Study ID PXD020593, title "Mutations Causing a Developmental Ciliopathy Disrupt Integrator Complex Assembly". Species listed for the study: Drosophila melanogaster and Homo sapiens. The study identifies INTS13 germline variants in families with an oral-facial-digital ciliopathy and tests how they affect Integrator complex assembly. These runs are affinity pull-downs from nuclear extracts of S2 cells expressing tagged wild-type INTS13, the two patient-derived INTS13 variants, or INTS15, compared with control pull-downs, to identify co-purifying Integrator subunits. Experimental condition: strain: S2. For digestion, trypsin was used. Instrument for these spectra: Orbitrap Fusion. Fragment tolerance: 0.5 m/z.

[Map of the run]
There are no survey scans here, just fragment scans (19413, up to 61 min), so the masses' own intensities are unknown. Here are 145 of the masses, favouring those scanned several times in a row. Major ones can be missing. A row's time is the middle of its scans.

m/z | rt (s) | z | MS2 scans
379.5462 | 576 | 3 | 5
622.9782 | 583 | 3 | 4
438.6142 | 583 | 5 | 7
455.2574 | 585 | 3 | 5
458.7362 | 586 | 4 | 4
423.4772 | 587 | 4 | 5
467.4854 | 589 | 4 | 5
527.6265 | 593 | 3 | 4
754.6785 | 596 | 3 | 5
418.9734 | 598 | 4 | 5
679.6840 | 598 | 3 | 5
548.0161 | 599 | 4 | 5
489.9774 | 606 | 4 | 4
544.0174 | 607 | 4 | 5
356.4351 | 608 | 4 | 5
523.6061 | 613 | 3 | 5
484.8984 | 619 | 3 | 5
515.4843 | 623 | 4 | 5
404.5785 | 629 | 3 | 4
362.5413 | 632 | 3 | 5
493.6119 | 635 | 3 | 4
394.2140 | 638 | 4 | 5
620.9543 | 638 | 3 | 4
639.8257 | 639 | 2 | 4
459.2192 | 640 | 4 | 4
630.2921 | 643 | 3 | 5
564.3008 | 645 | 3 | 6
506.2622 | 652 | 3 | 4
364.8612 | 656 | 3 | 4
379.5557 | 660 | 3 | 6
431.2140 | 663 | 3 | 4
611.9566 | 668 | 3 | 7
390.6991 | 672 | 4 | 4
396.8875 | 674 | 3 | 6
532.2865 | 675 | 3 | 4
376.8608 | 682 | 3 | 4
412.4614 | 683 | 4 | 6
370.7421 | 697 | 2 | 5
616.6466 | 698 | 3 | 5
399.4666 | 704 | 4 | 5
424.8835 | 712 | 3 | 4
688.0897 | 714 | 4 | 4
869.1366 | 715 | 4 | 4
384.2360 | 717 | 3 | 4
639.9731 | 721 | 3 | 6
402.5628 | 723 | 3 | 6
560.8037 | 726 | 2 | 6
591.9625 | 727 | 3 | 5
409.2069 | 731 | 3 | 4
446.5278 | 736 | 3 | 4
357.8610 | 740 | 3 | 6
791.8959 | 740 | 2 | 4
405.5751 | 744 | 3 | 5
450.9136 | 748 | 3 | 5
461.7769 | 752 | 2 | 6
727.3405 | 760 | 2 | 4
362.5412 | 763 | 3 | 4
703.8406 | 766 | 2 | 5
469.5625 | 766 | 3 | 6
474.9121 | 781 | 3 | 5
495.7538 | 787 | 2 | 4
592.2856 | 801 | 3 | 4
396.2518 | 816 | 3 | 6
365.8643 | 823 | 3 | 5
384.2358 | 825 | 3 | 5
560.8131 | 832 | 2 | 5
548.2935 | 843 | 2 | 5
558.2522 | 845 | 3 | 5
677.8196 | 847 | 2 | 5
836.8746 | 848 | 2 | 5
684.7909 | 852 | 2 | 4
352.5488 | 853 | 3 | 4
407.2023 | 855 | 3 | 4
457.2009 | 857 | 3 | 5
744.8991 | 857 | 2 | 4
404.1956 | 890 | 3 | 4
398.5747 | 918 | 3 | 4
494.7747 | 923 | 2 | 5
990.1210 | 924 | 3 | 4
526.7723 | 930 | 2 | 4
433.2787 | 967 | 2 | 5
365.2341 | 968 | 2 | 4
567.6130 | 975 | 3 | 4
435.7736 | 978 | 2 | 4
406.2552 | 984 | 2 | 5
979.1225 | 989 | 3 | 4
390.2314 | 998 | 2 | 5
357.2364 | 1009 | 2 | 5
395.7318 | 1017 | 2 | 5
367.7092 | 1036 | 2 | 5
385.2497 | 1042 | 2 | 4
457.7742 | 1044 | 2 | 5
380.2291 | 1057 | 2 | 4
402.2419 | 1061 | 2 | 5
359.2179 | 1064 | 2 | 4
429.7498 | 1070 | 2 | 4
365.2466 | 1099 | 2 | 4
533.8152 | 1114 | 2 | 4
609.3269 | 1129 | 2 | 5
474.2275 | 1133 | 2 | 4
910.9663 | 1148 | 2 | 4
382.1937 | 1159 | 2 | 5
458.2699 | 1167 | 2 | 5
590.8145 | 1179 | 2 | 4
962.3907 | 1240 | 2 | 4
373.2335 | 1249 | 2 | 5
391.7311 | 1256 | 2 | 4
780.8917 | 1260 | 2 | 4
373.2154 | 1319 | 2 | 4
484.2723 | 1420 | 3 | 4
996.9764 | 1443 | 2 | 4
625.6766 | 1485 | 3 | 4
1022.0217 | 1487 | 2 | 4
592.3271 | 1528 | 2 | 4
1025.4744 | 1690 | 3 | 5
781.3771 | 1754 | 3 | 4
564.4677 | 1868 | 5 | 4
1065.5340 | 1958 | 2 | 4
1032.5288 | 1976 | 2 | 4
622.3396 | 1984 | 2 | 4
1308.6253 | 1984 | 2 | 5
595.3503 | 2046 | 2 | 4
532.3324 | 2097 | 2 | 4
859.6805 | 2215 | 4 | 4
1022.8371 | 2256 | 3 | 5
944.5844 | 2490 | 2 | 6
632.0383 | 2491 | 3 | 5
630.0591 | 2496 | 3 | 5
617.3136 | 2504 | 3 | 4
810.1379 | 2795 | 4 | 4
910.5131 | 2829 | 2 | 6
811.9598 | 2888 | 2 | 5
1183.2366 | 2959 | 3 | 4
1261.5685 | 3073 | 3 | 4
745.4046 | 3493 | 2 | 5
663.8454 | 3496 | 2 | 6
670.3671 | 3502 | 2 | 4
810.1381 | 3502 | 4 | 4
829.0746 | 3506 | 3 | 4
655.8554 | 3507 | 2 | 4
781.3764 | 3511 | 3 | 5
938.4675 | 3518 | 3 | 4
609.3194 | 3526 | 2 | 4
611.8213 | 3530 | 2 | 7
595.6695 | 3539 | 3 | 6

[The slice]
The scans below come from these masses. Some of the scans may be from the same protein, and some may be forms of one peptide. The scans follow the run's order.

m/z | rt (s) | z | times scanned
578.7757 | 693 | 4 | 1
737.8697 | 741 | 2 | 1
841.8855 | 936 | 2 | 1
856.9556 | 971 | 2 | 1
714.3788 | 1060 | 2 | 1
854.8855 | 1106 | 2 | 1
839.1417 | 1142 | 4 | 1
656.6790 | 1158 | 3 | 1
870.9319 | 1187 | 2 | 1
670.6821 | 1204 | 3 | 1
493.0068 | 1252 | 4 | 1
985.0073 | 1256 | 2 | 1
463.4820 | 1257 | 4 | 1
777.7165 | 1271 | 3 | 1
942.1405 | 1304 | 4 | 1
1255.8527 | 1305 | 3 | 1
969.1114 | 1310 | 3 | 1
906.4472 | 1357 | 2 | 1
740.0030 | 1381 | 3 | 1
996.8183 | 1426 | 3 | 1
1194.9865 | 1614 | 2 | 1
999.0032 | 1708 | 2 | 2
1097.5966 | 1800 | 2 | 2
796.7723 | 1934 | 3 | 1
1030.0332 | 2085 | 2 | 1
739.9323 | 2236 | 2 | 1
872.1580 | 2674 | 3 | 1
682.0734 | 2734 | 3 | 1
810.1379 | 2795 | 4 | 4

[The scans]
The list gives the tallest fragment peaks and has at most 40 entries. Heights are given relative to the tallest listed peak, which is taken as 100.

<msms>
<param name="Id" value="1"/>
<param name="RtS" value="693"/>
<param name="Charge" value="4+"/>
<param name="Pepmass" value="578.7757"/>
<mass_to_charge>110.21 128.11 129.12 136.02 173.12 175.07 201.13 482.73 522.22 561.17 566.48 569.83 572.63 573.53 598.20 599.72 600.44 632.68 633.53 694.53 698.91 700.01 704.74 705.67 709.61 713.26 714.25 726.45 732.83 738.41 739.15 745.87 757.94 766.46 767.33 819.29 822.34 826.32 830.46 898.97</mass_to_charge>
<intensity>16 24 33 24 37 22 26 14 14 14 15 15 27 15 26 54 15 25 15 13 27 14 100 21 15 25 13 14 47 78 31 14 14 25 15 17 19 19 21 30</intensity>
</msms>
Candidates, best first:
1. VTSEVHQNYYQHLDHTGQR, 99%
Fragment assignments: 175.07: y1+; 598.20: y5+; 713.26: y6+; 826.32: y7+; 709.61: y11++; 766.46: y12++; 830.46: y13++; 898.97: y14++; 599.72: y14+++; 632.68: y15+++; 704.74: y17+++; 738.41: y18+++; 201.13: b2+; 173.12: a2+; 136.02: immonium Y; 714.25: y6+ isotope

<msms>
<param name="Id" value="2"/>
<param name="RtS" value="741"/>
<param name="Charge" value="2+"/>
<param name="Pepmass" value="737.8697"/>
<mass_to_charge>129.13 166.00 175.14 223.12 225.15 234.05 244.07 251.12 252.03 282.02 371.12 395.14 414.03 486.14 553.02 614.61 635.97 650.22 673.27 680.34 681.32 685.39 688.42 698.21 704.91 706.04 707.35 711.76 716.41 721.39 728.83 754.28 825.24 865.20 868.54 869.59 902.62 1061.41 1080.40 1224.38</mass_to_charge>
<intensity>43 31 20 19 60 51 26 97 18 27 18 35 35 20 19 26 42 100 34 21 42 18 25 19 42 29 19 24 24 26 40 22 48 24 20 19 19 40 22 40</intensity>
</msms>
Candidates, best first:
1. SHGLTEEAPPPPSR, 99%
Fragment assignments: 175.14: y1+; 553.02: y5+; 650.22: y6+; 721.39: y7+; 1080.40: y10+; 225.15: b2+; 282.02: b3+; 395.14: b4+; 754.28: b7+; 825.24: b8+; 244.07: y2-H2O+; 685.39: y13-H2O++; 728.83: precursor-H2O++

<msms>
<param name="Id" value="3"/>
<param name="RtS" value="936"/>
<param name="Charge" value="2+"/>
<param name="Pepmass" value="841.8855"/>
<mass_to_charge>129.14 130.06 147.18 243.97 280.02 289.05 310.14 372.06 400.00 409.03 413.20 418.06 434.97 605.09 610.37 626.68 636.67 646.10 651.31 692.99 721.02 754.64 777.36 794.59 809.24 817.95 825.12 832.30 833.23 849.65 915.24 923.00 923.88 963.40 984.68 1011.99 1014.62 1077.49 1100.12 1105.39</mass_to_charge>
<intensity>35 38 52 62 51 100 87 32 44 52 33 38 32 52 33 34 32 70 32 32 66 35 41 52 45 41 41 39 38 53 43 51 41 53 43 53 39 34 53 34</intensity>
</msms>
Candidates, best first:
1. C[+57.0215]QEC[+57.0215]GAQQVNVVYK, 99%
Fragment assignments: 147.18: y1+; 310.14: y2+; 409.03: y3+; 849.65: y7+; 1105.39: y10+; 289.05: b2+; 418.06: b3+; 129.14: y1-H2O+; 400.00: b3-H2O+

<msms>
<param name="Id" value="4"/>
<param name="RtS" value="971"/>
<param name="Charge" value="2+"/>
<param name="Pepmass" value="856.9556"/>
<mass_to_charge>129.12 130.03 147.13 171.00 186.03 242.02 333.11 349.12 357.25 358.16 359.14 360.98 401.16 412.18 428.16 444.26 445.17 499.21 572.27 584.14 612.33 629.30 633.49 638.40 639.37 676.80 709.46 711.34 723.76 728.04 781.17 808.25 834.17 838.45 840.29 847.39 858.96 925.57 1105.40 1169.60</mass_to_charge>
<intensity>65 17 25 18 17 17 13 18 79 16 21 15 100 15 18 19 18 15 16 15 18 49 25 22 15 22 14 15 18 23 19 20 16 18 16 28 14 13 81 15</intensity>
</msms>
Candidates, best first:
1. TSATSPTDKDAPLAPLK, 99%
Fragment assignments: 147.13: y1+; 357.25: y3+; 428.16: y4+; 638.40: y6+; 709.46: y7+; 633.49: y12++; 676.80: y13++; 360.98: b4+; 129.12: y1-H2O+; 171.00: b2-H2O+; 242.02: b3-H2O+; 333.11: a4+; 358.16: y3+ isotope

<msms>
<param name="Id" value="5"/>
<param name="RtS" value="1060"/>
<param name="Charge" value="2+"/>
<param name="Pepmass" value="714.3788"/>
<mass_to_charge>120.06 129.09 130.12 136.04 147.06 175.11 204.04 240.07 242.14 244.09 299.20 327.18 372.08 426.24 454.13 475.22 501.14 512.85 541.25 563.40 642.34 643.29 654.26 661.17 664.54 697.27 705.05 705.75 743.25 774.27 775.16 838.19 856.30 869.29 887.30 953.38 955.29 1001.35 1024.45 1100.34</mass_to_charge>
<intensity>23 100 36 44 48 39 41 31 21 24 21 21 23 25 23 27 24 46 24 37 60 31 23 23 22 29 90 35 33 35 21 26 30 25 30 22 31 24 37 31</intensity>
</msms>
Candidates, best first:
1. GSSATHLLADASLGK, 99%
Fragment assignments: 147.06: y1+; 475.22: y5+; 661.17: y7+; 774.27: y8+; 887.30: y9+; 1024.45: y10+; 563.40: y11++; 642.34: y13++; 541.25: b6+; 654.26: b7+; 953.38: b10+; 129.09: y1-H2O+; 299.20: y3-H2O+; 204.04: y2+ or a3+; 512.85: y10++ or b11++; 705.05: precursor-H2O++; 775.16: y8+ isotope

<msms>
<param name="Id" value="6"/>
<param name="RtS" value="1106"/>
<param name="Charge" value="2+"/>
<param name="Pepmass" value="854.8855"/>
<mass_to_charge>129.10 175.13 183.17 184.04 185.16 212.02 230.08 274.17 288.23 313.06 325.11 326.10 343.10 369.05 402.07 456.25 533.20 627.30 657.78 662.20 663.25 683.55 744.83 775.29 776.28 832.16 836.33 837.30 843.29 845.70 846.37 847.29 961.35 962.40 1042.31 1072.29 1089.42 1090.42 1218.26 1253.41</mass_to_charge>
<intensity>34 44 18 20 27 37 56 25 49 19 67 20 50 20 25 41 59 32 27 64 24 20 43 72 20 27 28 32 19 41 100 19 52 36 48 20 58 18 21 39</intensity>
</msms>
Candidates, best first:
1. TTQC[+57.0215]EQDALEMQVR, 99%
Fragment assignments: 274.17: y2+; 402.07: y3+; 533.20: y4+; 662.20: y5+; 775.29: y6+; 846.37: y7+; 961.35: y8+; 1089.42: y9+; 313.06: b3-H2O+; 175.13: y1+ or a2+; 845.70: precursor-H2O++; 663.25: y5+ isotope; 776.28: y6+ isotope; 847.29: y7+ isotope; 962.40: y8+ isotope; 1090.42: y9+ isotope

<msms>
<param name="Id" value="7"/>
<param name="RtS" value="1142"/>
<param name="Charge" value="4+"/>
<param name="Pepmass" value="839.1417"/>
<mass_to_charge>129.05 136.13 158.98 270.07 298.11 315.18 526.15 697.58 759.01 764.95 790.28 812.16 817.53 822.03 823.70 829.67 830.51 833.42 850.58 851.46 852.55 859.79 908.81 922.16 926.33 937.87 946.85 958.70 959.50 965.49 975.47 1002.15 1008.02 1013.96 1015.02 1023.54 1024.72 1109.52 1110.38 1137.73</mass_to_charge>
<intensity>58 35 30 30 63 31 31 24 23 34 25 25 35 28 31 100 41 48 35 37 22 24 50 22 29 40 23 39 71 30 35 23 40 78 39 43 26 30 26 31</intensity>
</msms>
Candidates, best first:
1. WKPLLDNPDGGDETDSGTQSKDNEVEHLEK, 90%
Fragment assignments: 526.15: y4+; 908.81: y16++; 958.70: y17++; 1023.54: y18++; 1109.52: y20++; 759.01: y21+++; 315.18: b2+; 129.05: y1-H2O+; 1013.96: b19++ or y28+++; 158.98: immonium W

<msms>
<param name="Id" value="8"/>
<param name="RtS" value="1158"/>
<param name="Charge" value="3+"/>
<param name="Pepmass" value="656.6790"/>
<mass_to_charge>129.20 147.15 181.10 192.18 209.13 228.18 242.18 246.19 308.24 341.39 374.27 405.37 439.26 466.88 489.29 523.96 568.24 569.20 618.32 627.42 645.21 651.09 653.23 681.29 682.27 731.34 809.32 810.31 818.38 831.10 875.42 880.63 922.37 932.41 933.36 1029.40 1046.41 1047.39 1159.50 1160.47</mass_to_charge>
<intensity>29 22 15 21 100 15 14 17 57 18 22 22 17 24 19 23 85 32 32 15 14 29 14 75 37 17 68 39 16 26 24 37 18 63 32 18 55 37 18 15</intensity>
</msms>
Candidates, best first:
1. AHVMEIQLNGGSIEDKVK, 99%
Fragment assignments: 147.15: y1+; 246.19: y2+; 374.27: y3+; 489.29: y4+; 618.32: y5+; 731.34: y6+; 818.38: y7+; 875.42: y8+; 932.41: y9+; 466.88: y9++; 1046.41: y10+; 523.96: y10++; 1159.50: y11+; 831.10: y15++; 880.63: y16++; 209.13: b2+; 308.24: b3+; 439.26: b4+; 568.24: b5+; 681.29: b6+; 341.39: b6++; 809.32: b7+; 405.37: b7++; 922.37: b8+; 228.18: y2-H2O+; 181.10: a2+; 569.20: b5+ isotope; 682.27: b6+ isotope; 810.31: b7+ isotope; 933.36: y9+ isotope; 1047.39: y10+ isotope; 1160.47: y11+ isotope

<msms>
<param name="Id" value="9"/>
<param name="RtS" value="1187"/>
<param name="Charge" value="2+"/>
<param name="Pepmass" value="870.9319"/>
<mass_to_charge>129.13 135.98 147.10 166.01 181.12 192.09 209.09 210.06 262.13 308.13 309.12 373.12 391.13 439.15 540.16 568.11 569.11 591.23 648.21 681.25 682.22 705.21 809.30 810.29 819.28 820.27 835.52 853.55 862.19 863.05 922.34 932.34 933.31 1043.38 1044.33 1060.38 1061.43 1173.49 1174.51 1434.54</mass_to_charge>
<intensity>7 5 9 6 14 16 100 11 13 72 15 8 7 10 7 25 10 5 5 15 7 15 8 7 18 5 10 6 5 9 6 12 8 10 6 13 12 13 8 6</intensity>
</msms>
Compared with scan 8, this peptide measures about 227.17 Da lighter. Recurring here: scan 8's b2+, b3+, b4+, b5+, b6+, b7+, b8+ and y1+. Moved by the same mass: scan 8's y4+ to 262.13 (y2+ here), y5+ to 391.13 (y3+ here), y7+ to 591.23 (y5+ here), y8+ to 648.21 (y6+ here), y9+ to 705.21 (y7+ here).
Candidates, best first:
1. AHVMEIQLNGGSIEDK, 99%
Fragment assignments: 147.10: y1+; 262.13: y2+; 391.13: y3+; 591.23: y5+; 648.21: y6+; 705.21: y7+; 819.28: y8+; 932.34: y9+; 1060.38: y10+; 1173.49: y11+; 835.52: y15++; 209.09: b2+; 308.13: b3+; 439.15: b4+; 568.11: b5+; 681.25: b6+; 809.30: b7+; 922.34: b8+; 129.13: y1-H2O+; 373.12: y3-H2O+; 1043.38: y10-NH3+; 181.12: a2+; 540.16: a5+; 569.11: b5+ isotope; 682.22: b6+ isotope; 820.27: y8+ isotope; 933.31: y9+ isotope; 1044.33: y10-NH3+ isotope; 1174.51: y11+ isotope

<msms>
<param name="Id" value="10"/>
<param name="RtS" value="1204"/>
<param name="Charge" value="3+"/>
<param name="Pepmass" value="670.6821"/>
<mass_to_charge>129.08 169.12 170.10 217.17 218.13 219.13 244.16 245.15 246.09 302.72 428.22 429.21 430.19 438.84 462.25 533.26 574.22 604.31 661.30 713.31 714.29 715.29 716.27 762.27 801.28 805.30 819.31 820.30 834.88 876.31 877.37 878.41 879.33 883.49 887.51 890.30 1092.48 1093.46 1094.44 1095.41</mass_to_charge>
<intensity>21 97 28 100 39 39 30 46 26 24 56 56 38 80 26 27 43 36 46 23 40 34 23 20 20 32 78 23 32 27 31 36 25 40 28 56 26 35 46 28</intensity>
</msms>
Candidates, best first:
1. LMPPPAVAASNAAGTSPTASAK, 90%
Fragment assignments: 574.22: y6+; 661.30: y7+; 762.27: y8+; 819.31: y9+; 890.30: y10+; 834.88: y19++; 883.49: y20++; 245.15: b2+; 129.08: y1-H2O+; 801.28: y9-H2O+; 217.17: a2+; 820.30: y9+ isotope

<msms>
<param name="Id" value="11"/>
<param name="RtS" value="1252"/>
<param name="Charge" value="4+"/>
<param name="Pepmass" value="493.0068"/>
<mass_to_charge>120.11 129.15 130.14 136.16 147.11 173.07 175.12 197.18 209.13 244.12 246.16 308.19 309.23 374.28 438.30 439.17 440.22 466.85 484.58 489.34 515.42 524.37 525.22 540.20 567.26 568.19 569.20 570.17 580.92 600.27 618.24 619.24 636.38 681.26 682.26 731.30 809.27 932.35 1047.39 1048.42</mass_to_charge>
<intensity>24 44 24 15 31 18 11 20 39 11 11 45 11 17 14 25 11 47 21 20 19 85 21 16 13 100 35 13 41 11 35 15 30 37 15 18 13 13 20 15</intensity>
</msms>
Against scan 8, this peptide measures about 0.98 Da heavier. Recurring here: scan 8's y2+, y3+, y4+, y5+, y6+, y9+, y9++ and y10++.
Candidates, best first:
1. AHVMEIQLN[+0.9840]GGSIEDKVK, 90%
Fragment assignments: 147.11: y1+; 246.16: y2+; 374.28: y3+; 489.34: y4+; 618.24: y5+; 731.30: y6+; 438.30: y8++; 932.35: y9+; 466.85: y9++; 1047.39: y10+; 524.37: y10++; 580.92: y11++; 209.13: b2+; 308.19: b3+; 439.17: b4+; 568.19: b5+; 681.26: b6+; 809.27: b7+; 129.15: y1-H2O+; 600.27: y5-H2O+; 515.42: y10-H2O++; 567.26: b11-H2O++; 540.20: a5+; 569.20: b5+ isotope; 619.24: y5+ isotope; 682.26: b6+ isotope; 1048.42: y10+ isotope

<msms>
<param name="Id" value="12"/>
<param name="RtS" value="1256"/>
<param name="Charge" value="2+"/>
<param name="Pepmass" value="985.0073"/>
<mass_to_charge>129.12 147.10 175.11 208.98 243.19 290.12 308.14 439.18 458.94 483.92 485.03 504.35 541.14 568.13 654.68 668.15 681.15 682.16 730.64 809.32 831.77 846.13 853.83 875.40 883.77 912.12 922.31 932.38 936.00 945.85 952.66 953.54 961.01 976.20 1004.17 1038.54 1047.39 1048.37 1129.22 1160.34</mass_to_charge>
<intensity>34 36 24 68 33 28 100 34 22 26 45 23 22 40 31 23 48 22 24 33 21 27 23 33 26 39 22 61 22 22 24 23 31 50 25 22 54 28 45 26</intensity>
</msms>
The same neutral mass as scan 11, in a different charge state and at about the same time. Recurring here: that scan's b3+, b4+, b5+, b6+, b7+, y1+, y9+ and y10+.
Candidates, best first:
1. AHVMEIQLN[+0.9840]GGSIEDKVK, 98%
Fragment assignments: 147.10: y1+; 875.40: y8+; 932.38: y9+; 1047.39: y10+; 831.77: y15++; 208.98: b2+; 308.14: b3+; 439.18: b4+; 568.13: b5+; 681.15: b6+; 809.32: b7+; 922.31: b8+; 912.12: b17++; 290.12: b3-H2O+; 976.20: precursor-H2O++; 682.16: b6+ isotope; 1048.37: y10+ isotope

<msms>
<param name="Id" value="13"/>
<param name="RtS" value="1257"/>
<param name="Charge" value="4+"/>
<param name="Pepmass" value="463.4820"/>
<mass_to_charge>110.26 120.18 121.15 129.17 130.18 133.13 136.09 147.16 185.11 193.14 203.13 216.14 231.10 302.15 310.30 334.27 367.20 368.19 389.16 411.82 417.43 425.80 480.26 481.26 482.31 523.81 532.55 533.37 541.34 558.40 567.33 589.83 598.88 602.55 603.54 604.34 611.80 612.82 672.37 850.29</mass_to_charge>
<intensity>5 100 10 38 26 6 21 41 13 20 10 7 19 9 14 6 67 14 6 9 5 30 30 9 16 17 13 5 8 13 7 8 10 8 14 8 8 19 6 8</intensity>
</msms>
Candidates, best first:
1. DDASKPVHLTC[+57.0215]FIGYK, 99%
Fragment assignments: 147.16: y1+; 310.30: y2+; 367.20: y3+; 480.26: y4+; 541.34: y14+++; 231.10: b2+; 302.15: b3+; 389.16: b4+; 850.29: b8+; 425.80: b8++; 482.31: b9++; 612.82: b11++; 129.17: y1-H2O+; 523.81: b10-H2O++; 203.13: a2+; 110.26: immonium H; 120.18: immonium F; 136.09: immonium Y; 368.19: y3+ isotope; 481.26: y4+ isotope

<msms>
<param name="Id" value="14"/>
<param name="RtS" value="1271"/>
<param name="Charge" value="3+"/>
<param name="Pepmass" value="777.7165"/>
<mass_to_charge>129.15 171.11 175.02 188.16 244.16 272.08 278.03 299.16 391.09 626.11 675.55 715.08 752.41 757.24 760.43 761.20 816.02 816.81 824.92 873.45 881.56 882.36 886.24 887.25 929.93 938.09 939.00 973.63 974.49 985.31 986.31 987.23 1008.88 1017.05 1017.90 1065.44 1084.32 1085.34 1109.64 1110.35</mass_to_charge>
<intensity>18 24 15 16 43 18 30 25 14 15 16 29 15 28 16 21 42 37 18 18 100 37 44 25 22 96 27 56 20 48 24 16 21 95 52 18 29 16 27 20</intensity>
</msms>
Candidates, best first:
1. LGQSALLQGNHQVVEMC[+57.0215]YQR, 99%
Fragment assignments: 175.02: y1+; 626.11: y4+; 757.24: y5+; 886.24: y6+; 985.31: y7+; 1084.32: y8+; 675.55: y10++; 761.20: y12++; 824.92: y13++; 881.56: y14++; 938.09: y15++; 973.63: y16++; 1017.05: y17++; 1109.64: y19++; 171.11: b2+; 299.16: b3+; 816.02: y13-H2O++; 887.25: y6+ isotope; 986.31: y7+ isotope; 1085.34: y8+ isotope

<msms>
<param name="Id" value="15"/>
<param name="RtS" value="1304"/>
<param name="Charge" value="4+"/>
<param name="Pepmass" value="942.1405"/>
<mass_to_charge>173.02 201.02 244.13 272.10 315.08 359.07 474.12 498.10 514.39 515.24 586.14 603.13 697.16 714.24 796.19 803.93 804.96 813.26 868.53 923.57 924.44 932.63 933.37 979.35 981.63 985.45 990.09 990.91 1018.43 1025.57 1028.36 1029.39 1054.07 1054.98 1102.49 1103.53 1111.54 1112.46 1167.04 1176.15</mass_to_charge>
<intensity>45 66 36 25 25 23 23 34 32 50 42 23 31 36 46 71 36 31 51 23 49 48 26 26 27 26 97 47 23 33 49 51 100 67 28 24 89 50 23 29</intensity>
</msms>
Candidates, best first:
1. AEAENAQVAGDDDEEDGADQEGMQFDPEKEFNHK, 90%
Fragment assignments: 1028.36: y8+; 803.93: y13++; 868.53: y14++; 990.09: y16++; 1025.57: y17++; 1054.07: y18++; 1111.54: y19++; 1176.15: y20++; 1018.43: y27+++; 201.02: b2+; 272.10: b3+; 586.14: b6+; 714.24: b7+; 813.26: b8+; 1102.49: y19-H2O++; 1167.04: y20-H2O++; 498.10: b5-NH3+; 173.02: a2+; 244.13: a3+; 515.24: b5+ or y8++; 979.35: y26-H2O+++ or y26-NH3+++

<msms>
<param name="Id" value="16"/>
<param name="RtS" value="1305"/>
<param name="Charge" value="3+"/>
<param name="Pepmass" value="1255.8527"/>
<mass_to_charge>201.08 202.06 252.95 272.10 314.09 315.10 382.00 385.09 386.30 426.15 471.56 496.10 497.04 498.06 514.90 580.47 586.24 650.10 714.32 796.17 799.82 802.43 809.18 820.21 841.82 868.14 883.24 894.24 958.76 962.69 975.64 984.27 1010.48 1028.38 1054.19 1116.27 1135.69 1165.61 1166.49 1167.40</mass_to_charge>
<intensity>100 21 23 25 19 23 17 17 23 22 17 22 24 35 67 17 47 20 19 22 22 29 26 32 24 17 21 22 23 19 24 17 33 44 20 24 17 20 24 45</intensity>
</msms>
The same neutral mass as scan 15, at another charge and at about the same time. Recurring here: scan 15's b2+, b3+, b6+, b7+, y8+ and y18++.
Candidates, best first:
1. AEAENAQVAGDDDEEDGADQEGMQFDPEKEFNHK, 90%
Fragment assignments: 802.43: y6+; 1028.38: y8+; 514.90: y8++; 1054.19: y18++; 201.08: b2+; 272.10: b3+; 586.24: b6+; 714.32: b7+; 894.24: b18++; 1010.48: y8-H2O+; 1165.61: b23-H2O++ or y31+++

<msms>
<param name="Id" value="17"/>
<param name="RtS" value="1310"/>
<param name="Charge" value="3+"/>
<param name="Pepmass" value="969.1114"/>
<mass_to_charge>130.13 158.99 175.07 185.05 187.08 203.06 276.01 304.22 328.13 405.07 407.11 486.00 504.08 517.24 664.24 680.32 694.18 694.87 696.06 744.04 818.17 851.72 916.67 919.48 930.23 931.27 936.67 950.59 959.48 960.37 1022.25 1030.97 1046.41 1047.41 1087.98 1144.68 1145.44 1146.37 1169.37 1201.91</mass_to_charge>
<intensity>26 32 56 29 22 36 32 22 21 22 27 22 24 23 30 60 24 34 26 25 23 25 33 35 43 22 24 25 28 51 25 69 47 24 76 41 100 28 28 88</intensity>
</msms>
Candidates, best first:
1. TTSDVLDIQTEEVDERDEEASAPAER, 90%
Fragment assignments: 175.07: y1+; 304.22: y2+; 959.48: y9+; 680.32: y12++; 851.72: y15++; 1030.97: y18++; 1087.98: y19++; 1145.44: y20++; 1201.91: y21++; 203.06: b2+; 405.07: b4+; 504.08: b5+; 185.05: b2-H2O+; 916.67: b16++ or y16++

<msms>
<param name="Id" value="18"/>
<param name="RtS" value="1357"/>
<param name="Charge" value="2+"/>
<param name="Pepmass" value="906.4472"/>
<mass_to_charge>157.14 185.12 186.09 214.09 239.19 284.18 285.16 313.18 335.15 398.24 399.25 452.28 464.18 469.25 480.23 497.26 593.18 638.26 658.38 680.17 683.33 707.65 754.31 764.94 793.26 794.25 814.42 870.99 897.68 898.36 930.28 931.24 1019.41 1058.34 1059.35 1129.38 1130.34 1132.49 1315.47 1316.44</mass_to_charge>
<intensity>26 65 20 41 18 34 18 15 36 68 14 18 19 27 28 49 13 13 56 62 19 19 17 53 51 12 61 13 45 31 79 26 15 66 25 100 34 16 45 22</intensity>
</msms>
Candidates, best first:
1. ALVNVWAQHLSEEC[+57.0215]R, 99%
Fragment assignments: 335.15: y2+; 464.18: y3+; 593.18: y4+; 680.17: y5+; 793.26: y6+; 930.28: y7+; 1058.34: y8+; 1129.38: y9+; 1315.47: y10+; 658.38: y10++; 707.65: y11++; 764.94: y12++; 814.42: y13++; 870.99: y14++; 185.12: b2+; 284.18: b3+; 398.24: b4+; 497.26: b5+; 683.33: b6+; 754.31: b7+; 1019.41: b9+; 1132.49: b10+; 480.23: b5-NH3+; 157.14: a2+; 469.25: a5+; 897.68: precursor-H2O++; 898.36: precursor-NH3++; 399.25: b4+ isotope; 794.25: y6+ isotope; 931.24: y7+ isotope; 1059.35: y8+ isotope; 1130.34: y9+ isotope; 1316.44: y10+ isotope

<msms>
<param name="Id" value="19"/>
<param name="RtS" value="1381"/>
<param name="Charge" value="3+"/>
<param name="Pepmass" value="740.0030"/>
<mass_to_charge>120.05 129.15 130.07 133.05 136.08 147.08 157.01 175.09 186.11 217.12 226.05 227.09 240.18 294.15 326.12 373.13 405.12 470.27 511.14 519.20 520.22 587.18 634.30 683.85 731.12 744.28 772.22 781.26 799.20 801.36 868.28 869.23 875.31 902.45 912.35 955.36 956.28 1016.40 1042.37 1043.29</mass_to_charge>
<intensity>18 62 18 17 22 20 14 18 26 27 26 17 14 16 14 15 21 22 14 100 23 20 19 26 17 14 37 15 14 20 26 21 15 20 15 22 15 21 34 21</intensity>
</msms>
Candidates, best first:
1. GKPEVTC[+57.0215]PFC[+57.0215]SSSFDPQFK, 99%
Fragment assignments: 147.08: y1+; 294.15: y2+; 519.20: y4+; 634.30: y5+; 781.26: y6+; 868.28: y7+; 955.36: y8+; 1042.37: y9+; 186.11: b2+; 511.14: b5+; 772.22: b7+; 1016.40: b9+; 129.15: y1-H2O+; 405.12: y3-NH3+; 744.28: a7+; 120.05: immonium F; 520.22: y4+ isotope; 956.28: y8+ isotope; 1043.29: y9+ isotope

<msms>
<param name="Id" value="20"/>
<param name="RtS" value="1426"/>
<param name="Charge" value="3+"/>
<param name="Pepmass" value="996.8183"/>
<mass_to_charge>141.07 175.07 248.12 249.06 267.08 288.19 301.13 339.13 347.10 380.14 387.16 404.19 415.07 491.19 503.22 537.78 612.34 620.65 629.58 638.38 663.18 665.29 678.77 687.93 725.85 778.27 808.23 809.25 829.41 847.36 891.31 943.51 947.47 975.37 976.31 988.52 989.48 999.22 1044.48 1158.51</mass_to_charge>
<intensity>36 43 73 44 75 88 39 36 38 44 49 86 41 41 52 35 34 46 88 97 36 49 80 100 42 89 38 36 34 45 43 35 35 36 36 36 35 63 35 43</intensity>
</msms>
Candidates, best first:
1. EHLEKPIQVSNVFGQDEM[+15.9949]IDC[+57.0215]VGVTK, 99%
Fragment assignments: 248.12: y2+; 347.10: y3+; 404.19: y4+; 503.22: y5+; 663.18: y6+; 778.27: y7+; 891.31: y8+; 808.23: y14++; 267.08: b2+; 380.14: b3+; 847.36: b7+; 975.37: b8+; 537.78: b9++; 638.38: b11++; 687.93: b12++; 976.31: b17++; 829.41: b7-H2O+ or b21+++

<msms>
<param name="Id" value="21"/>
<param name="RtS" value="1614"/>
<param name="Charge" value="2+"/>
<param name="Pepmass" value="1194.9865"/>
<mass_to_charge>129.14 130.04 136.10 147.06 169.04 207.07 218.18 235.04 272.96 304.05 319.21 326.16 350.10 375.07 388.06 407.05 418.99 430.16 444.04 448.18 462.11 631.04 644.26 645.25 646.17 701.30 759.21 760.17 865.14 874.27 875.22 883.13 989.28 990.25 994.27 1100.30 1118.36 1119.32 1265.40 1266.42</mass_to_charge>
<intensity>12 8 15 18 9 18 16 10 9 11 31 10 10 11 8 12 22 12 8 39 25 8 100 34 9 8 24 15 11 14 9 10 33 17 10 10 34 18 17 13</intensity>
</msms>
Candidates, best first:
1. AYDGMDNDELFEDDDPVETAK, 99%
Fragment assignments: 147.06: y1+; 218.18: y2+; 319.21: y3+; 448.18: y4+; 644.26: y6+; 759.21: y7+; 874.27: y8+; 989.28: y9+; 1118.36: y10+; 1265.40: y11+; 235.04: b2+; 350.10: b3+; 407.05: b4+; 430.16: y4-H2O+; 1100.30: y10-H2O+; 865.14: b8-NH3+; 994.27: b9-NH3+; 207.07: a2+; 136.10: immonium Y; 645.25: y6+ isotope; 760.17: y7+ isotope; 875.22: y8+ isotope; 990.25: y9+ isotope; 1119.32: y10+ isotope; 1266.42: y11+ isotope

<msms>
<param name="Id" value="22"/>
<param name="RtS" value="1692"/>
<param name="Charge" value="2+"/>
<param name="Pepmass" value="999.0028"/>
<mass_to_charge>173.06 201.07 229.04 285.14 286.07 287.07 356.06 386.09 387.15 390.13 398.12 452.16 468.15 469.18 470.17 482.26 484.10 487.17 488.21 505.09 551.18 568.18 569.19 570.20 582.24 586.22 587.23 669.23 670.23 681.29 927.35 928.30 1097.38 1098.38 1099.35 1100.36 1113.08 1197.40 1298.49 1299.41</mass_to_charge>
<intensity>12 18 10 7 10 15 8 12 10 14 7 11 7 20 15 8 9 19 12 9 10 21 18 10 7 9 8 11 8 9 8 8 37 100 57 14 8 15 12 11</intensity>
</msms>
Candidates, best first:
1. GPDGVC[+57.0215]LSGGRGPQGDKAIR, 90%
2. TVTNAVITVPAYFNDSQR picked at isotope +1, 5%
More than one peptide fits the precursor and some of the fragments.
Fragment assignments, taking the likeliest candidate: 487.17: y4+; 1097.38: y10+; 1298.49: y13+; 586.22: b6+; 469.18: y4-H2O+; 568.18: b6-H2O+; 681.29: b7-H2O+; 398.12: a5+; 1299.41: y13+ isotope

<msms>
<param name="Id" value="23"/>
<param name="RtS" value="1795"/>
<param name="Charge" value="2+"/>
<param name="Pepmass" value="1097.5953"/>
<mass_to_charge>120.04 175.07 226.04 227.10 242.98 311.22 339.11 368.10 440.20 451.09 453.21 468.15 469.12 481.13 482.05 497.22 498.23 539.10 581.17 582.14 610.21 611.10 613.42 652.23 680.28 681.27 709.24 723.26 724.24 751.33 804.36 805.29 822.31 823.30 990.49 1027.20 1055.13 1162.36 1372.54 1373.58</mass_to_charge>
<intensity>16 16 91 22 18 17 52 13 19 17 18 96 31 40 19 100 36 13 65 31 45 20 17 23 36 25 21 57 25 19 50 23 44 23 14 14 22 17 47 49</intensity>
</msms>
Candidates, best first:
1. AAPQLEIVPLDENPPLPPQR, 90%
Fragment assignments: 175.07: y1+; 497.22: y4+; 804.36: y7+; 1162.36: y10+; 1372.54: y12+; 368.10: b4+; 481.13: b5+; 723.26: b7+; 822.31: b8+; 1373.58: b13-NH3+; 453.21: a5+; 610.21: y5+ or b6+; 498.23: y4+ isotope; 724.24: b7+ isotope; 823.30: b8+ isotope

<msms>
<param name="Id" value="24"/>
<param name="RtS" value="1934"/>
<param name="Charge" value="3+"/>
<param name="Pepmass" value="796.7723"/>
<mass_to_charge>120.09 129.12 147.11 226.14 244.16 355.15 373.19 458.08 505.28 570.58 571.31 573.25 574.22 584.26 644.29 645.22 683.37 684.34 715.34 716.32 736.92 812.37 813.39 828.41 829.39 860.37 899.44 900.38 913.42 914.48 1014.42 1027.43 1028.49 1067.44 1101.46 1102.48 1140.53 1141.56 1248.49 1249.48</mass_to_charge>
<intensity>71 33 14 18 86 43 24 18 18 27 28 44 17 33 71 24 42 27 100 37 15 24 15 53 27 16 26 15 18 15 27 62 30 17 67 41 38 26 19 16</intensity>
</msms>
Candidates, best first:
1. KIQTLVETNLFSDALAASIEPK, 99%
Fragment assignments: 147.11: y1+; 244.16: y2+; 373.19: y3+; 573.25: y5+; 644.29: y6+; 715.34: y7+; 828.41: y8+; 899.44: y9+; 1014.42: y10+; 1101.46: y11+; 1248.49: y12+; 584.26: b5+; 683.37: b6+; 812.37: b7+; 913.42: b8+; 1027.43: b9+; 1140.53: b10+; 571.31: b10++; 129.12: y1-H2O+; 226.14: y2-H2O+; 355.15: y3-H2O+; 120.09: immonium F; 574.22: y5+ isotope; 645.22: y6+ isotope; 716.32: y7+ isotope; 813.39: b7+ isotope; 829.39: y8+ isotope; 900.38: y9+ isotope; 1028.49: b9+ isotope; 1102.48: y11+ isotope; 1141.56: b10+ isotope; 1249.48: y12+ isotope

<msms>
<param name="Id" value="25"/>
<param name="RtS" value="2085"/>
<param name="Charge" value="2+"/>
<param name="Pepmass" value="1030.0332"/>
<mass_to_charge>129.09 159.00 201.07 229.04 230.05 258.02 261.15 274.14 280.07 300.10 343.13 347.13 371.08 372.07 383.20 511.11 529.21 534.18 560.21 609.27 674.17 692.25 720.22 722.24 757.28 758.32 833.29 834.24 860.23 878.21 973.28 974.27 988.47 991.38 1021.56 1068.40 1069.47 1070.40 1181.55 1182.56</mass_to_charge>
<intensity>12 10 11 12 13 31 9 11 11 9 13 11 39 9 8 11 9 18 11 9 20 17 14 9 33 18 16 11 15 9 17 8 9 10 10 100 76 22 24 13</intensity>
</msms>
Candidates, best first:
1. GTPC[+57.0215]IYWLPLTPEAIAEK, 90%
Fragment assignments: 347.13: y3+; 757.28: y7+; 1068.40: y10+; 1181.55: y11+; 529.21: b5+; 692.25: b6+; 878.21: b7+; 991.38: b8+; 129.09: y1-H2O+; 258.02: y2-H2O+; 511.11: b5-H2O+; 674.17: b6-H2O+; 860.23: b7-H2O+; 973.28: b8-H2O+; 758.32: y7+ isotope; 974.27: b8-H2O+ isotope; 1069.47: y10+ isotope; 1182.56: y11+ isotope

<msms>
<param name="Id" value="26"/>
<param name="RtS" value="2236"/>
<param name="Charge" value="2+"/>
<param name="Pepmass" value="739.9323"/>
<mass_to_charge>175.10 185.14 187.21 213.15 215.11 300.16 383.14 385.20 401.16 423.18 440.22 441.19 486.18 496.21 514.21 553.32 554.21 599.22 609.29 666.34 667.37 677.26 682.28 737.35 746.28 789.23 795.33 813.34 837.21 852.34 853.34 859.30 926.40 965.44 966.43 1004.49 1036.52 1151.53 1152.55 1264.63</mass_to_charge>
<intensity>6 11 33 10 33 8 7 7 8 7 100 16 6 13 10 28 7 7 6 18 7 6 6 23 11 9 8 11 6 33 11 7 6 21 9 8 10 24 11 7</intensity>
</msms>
Candidates, best first: none found

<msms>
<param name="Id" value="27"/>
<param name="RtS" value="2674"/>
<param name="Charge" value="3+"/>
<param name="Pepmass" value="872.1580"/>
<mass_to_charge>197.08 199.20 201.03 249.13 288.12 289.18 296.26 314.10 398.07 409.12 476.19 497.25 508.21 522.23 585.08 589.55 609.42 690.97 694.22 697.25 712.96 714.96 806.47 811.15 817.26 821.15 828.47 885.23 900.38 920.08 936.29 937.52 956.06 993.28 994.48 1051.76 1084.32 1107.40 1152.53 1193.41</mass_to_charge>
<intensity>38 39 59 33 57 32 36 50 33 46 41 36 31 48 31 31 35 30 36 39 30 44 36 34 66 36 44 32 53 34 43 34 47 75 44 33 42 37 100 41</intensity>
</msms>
Candidates, best first:
1. AEIVSNTIPVVLLIDTFDVVTLDK, 90%
Fragment assignments: 476.19: y4+; 288.12: y5++; 936.29: y8+; 1152.53: y10+; 201.03: b2+; 314.10: b3+; 828.47: b8+; 697.25: b7-H2O+

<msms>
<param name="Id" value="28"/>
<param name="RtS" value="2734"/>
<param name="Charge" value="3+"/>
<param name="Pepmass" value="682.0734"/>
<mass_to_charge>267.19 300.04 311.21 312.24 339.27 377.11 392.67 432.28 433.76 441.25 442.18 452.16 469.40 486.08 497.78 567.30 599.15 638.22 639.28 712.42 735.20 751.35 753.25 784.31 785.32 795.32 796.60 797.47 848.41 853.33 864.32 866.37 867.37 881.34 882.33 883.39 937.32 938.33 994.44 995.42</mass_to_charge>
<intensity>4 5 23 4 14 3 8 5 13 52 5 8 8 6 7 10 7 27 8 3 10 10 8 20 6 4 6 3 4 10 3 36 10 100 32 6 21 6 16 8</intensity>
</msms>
Candidates, best first:
1. LRLLLQEALWPEGKLHK, 40%
Fragment assignments: 994.44: y8+; 497.78: y8++; 866.37: b7+; 433.76: b7++; 937.32: b8+; 469.40: b8++; 881.34: b15++; 848.41: b7-H2O+; 751.35: b13-H2O++; 867.37: b7+ isotope; 938.33: b8+ isotope; 995.42: y8+ isotope

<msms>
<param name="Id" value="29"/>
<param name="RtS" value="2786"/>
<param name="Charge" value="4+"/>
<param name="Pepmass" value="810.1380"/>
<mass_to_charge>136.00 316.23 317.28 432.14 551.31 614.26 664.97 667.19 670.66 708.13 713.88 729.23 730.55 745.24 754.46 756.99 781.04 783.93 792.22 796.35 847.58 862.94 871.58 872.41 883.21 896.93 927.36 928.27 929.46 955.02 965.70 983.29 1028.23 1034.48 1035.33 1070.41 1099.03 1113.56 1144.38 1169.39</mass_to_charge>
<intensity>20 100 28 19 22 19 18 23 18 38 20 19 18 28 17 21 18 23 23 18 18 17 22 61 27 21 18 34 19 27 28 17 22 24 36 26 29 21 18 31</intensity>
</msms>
Candidates, best first: unknown

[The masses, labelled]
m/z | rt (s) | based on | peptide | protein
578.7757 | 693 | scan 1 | VTSEVHQNYYQHLDHTGQR | Sec24CD
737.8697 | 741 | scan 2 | SHGLTEEAPPPPSR | PNUTS
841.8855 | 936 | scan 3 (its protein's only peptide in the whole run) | C[+57.0215]QEC[+57.0215]GAQQVNVVYK | Top3beta (rests on one peptide)
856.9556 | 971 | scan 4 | TSATSPTDKDAPLAPLK | PNUTS
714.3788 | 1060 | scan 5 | GSSATHLLADASLGK | PNUTS
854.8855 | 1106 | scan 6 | TTQC[+57.0215]EQDALEMQVR | MED22
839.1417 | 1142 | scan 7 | WKPLLDNPDGGDETDSGTQSKDNEVEHLEK | PNUTS
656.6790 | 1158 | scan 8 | AHVMEIQLNGGSIEDKVK | RpL3
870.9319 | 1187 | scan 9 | AHVMEIQLNGGSIEDK | RpL3
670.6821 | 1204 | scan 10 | LMPPPAVAASNAAGTSPTASAK | PNUTS
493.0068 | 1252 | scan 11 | AHVMEIQLN[+0.9840]GGSIEDKVK | RpL3
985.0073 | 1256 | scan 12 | AHVMEIQLN[+0.9840]GGSIEDKVK | RpL3
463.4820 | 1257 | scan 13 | DDASKPVHLTC[+57.0215]FIGYK | RpL3
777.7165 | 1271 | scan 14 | LGQSALLQGNHQVVEMC[+57.0215]YQR | alphaCOP
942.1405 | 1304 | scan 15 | AEAENAQVAGDDDEEDGADQEGMQFDPEKEFNHK | eIF2alpha
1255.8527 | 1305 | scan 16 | AEAENAQVAGDDDEEDGADQEGMQFDPEKEFNHK | eIF2alpha
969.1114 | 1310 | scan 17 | TTSDVLDIQTEEVDERDEEASAPAER | Acn
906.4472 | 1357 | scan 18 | ALVNVWAQHLSEEC[+57.0215]R | RpL3
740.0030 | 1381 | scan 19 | GKPEVTC[+57.0215]PFC[+57.0215]SSSFDPQFK | alphaCOP
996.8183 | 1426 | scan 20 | EHLEKPIQVSNVFGQDEM[+15.9949]IDC[+57.0215]VGVTK | RpL3
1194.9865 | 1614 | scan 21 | AYDGMDNDELFEDDDPVETAK | CG11583
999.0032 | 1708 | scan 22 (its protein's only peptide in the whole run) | GPDGVC[+57.0215]LSGGRGPQGDKAIR | PBXIP1 (rests on one peptide)
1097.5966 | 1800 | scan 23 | AAPQLEIVPLDENPPLPPQR | CG11583
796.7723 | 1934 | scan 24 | KIQTLVETNLFSDALAASIEPK | PNUTS
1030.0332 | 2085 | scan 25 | GTPC[+57.0215]IYWLPLTPEAIAEK | Acn
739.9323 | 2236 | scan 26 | unknown | -
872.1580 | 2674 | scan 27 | AEIVSNTIPVVLLIDTFDVVTLDK | Hpr1
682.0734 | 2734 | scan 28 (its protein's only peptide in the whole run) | LRLLLQEALWPEGKLHK (only a guess) | DYNC2I1, if the peptide is right (rests on one peptide)
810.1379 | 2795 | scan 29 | unknown | -

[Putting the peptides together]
- Scans 2, 4, 5, 7, 10 and 24: 6 peptides of PNUTSDm protein (PNUTS, Q70HU3). These scans cover residues 214-258, 429-450, 492-505, 569-590 and 598-614 of its 1135 residues.
- Scans 8, 9, 11, 12, 13, 18 and 20: 5 peptides of Large ribosomal subunit protein uL3 (RpL3, O16797). These scans cover residues 35-50, 101-115, 178-195 and 199-224 of its 416 residues.
- Scans 14 and 19: 2 peptides of Coatomer subunit alpha (alphaCOP, Q9W0B8). These scans cover residues 676-695 and 1189-1207 of its 1234 residues.
- Scans 17 and 25: 2 peptides of Acinus, isoform A (Acn, Q9VJ12). These scans cover residues 208-233 and 666-683 of its 739 residues.
- Scans 21 and 23: 2 peptides of Ribosome biogenesis protein BRX1 homolog (CG11583, Q9VZE6). These scans cover residues 12-31 and 287-307 of its 359 residues.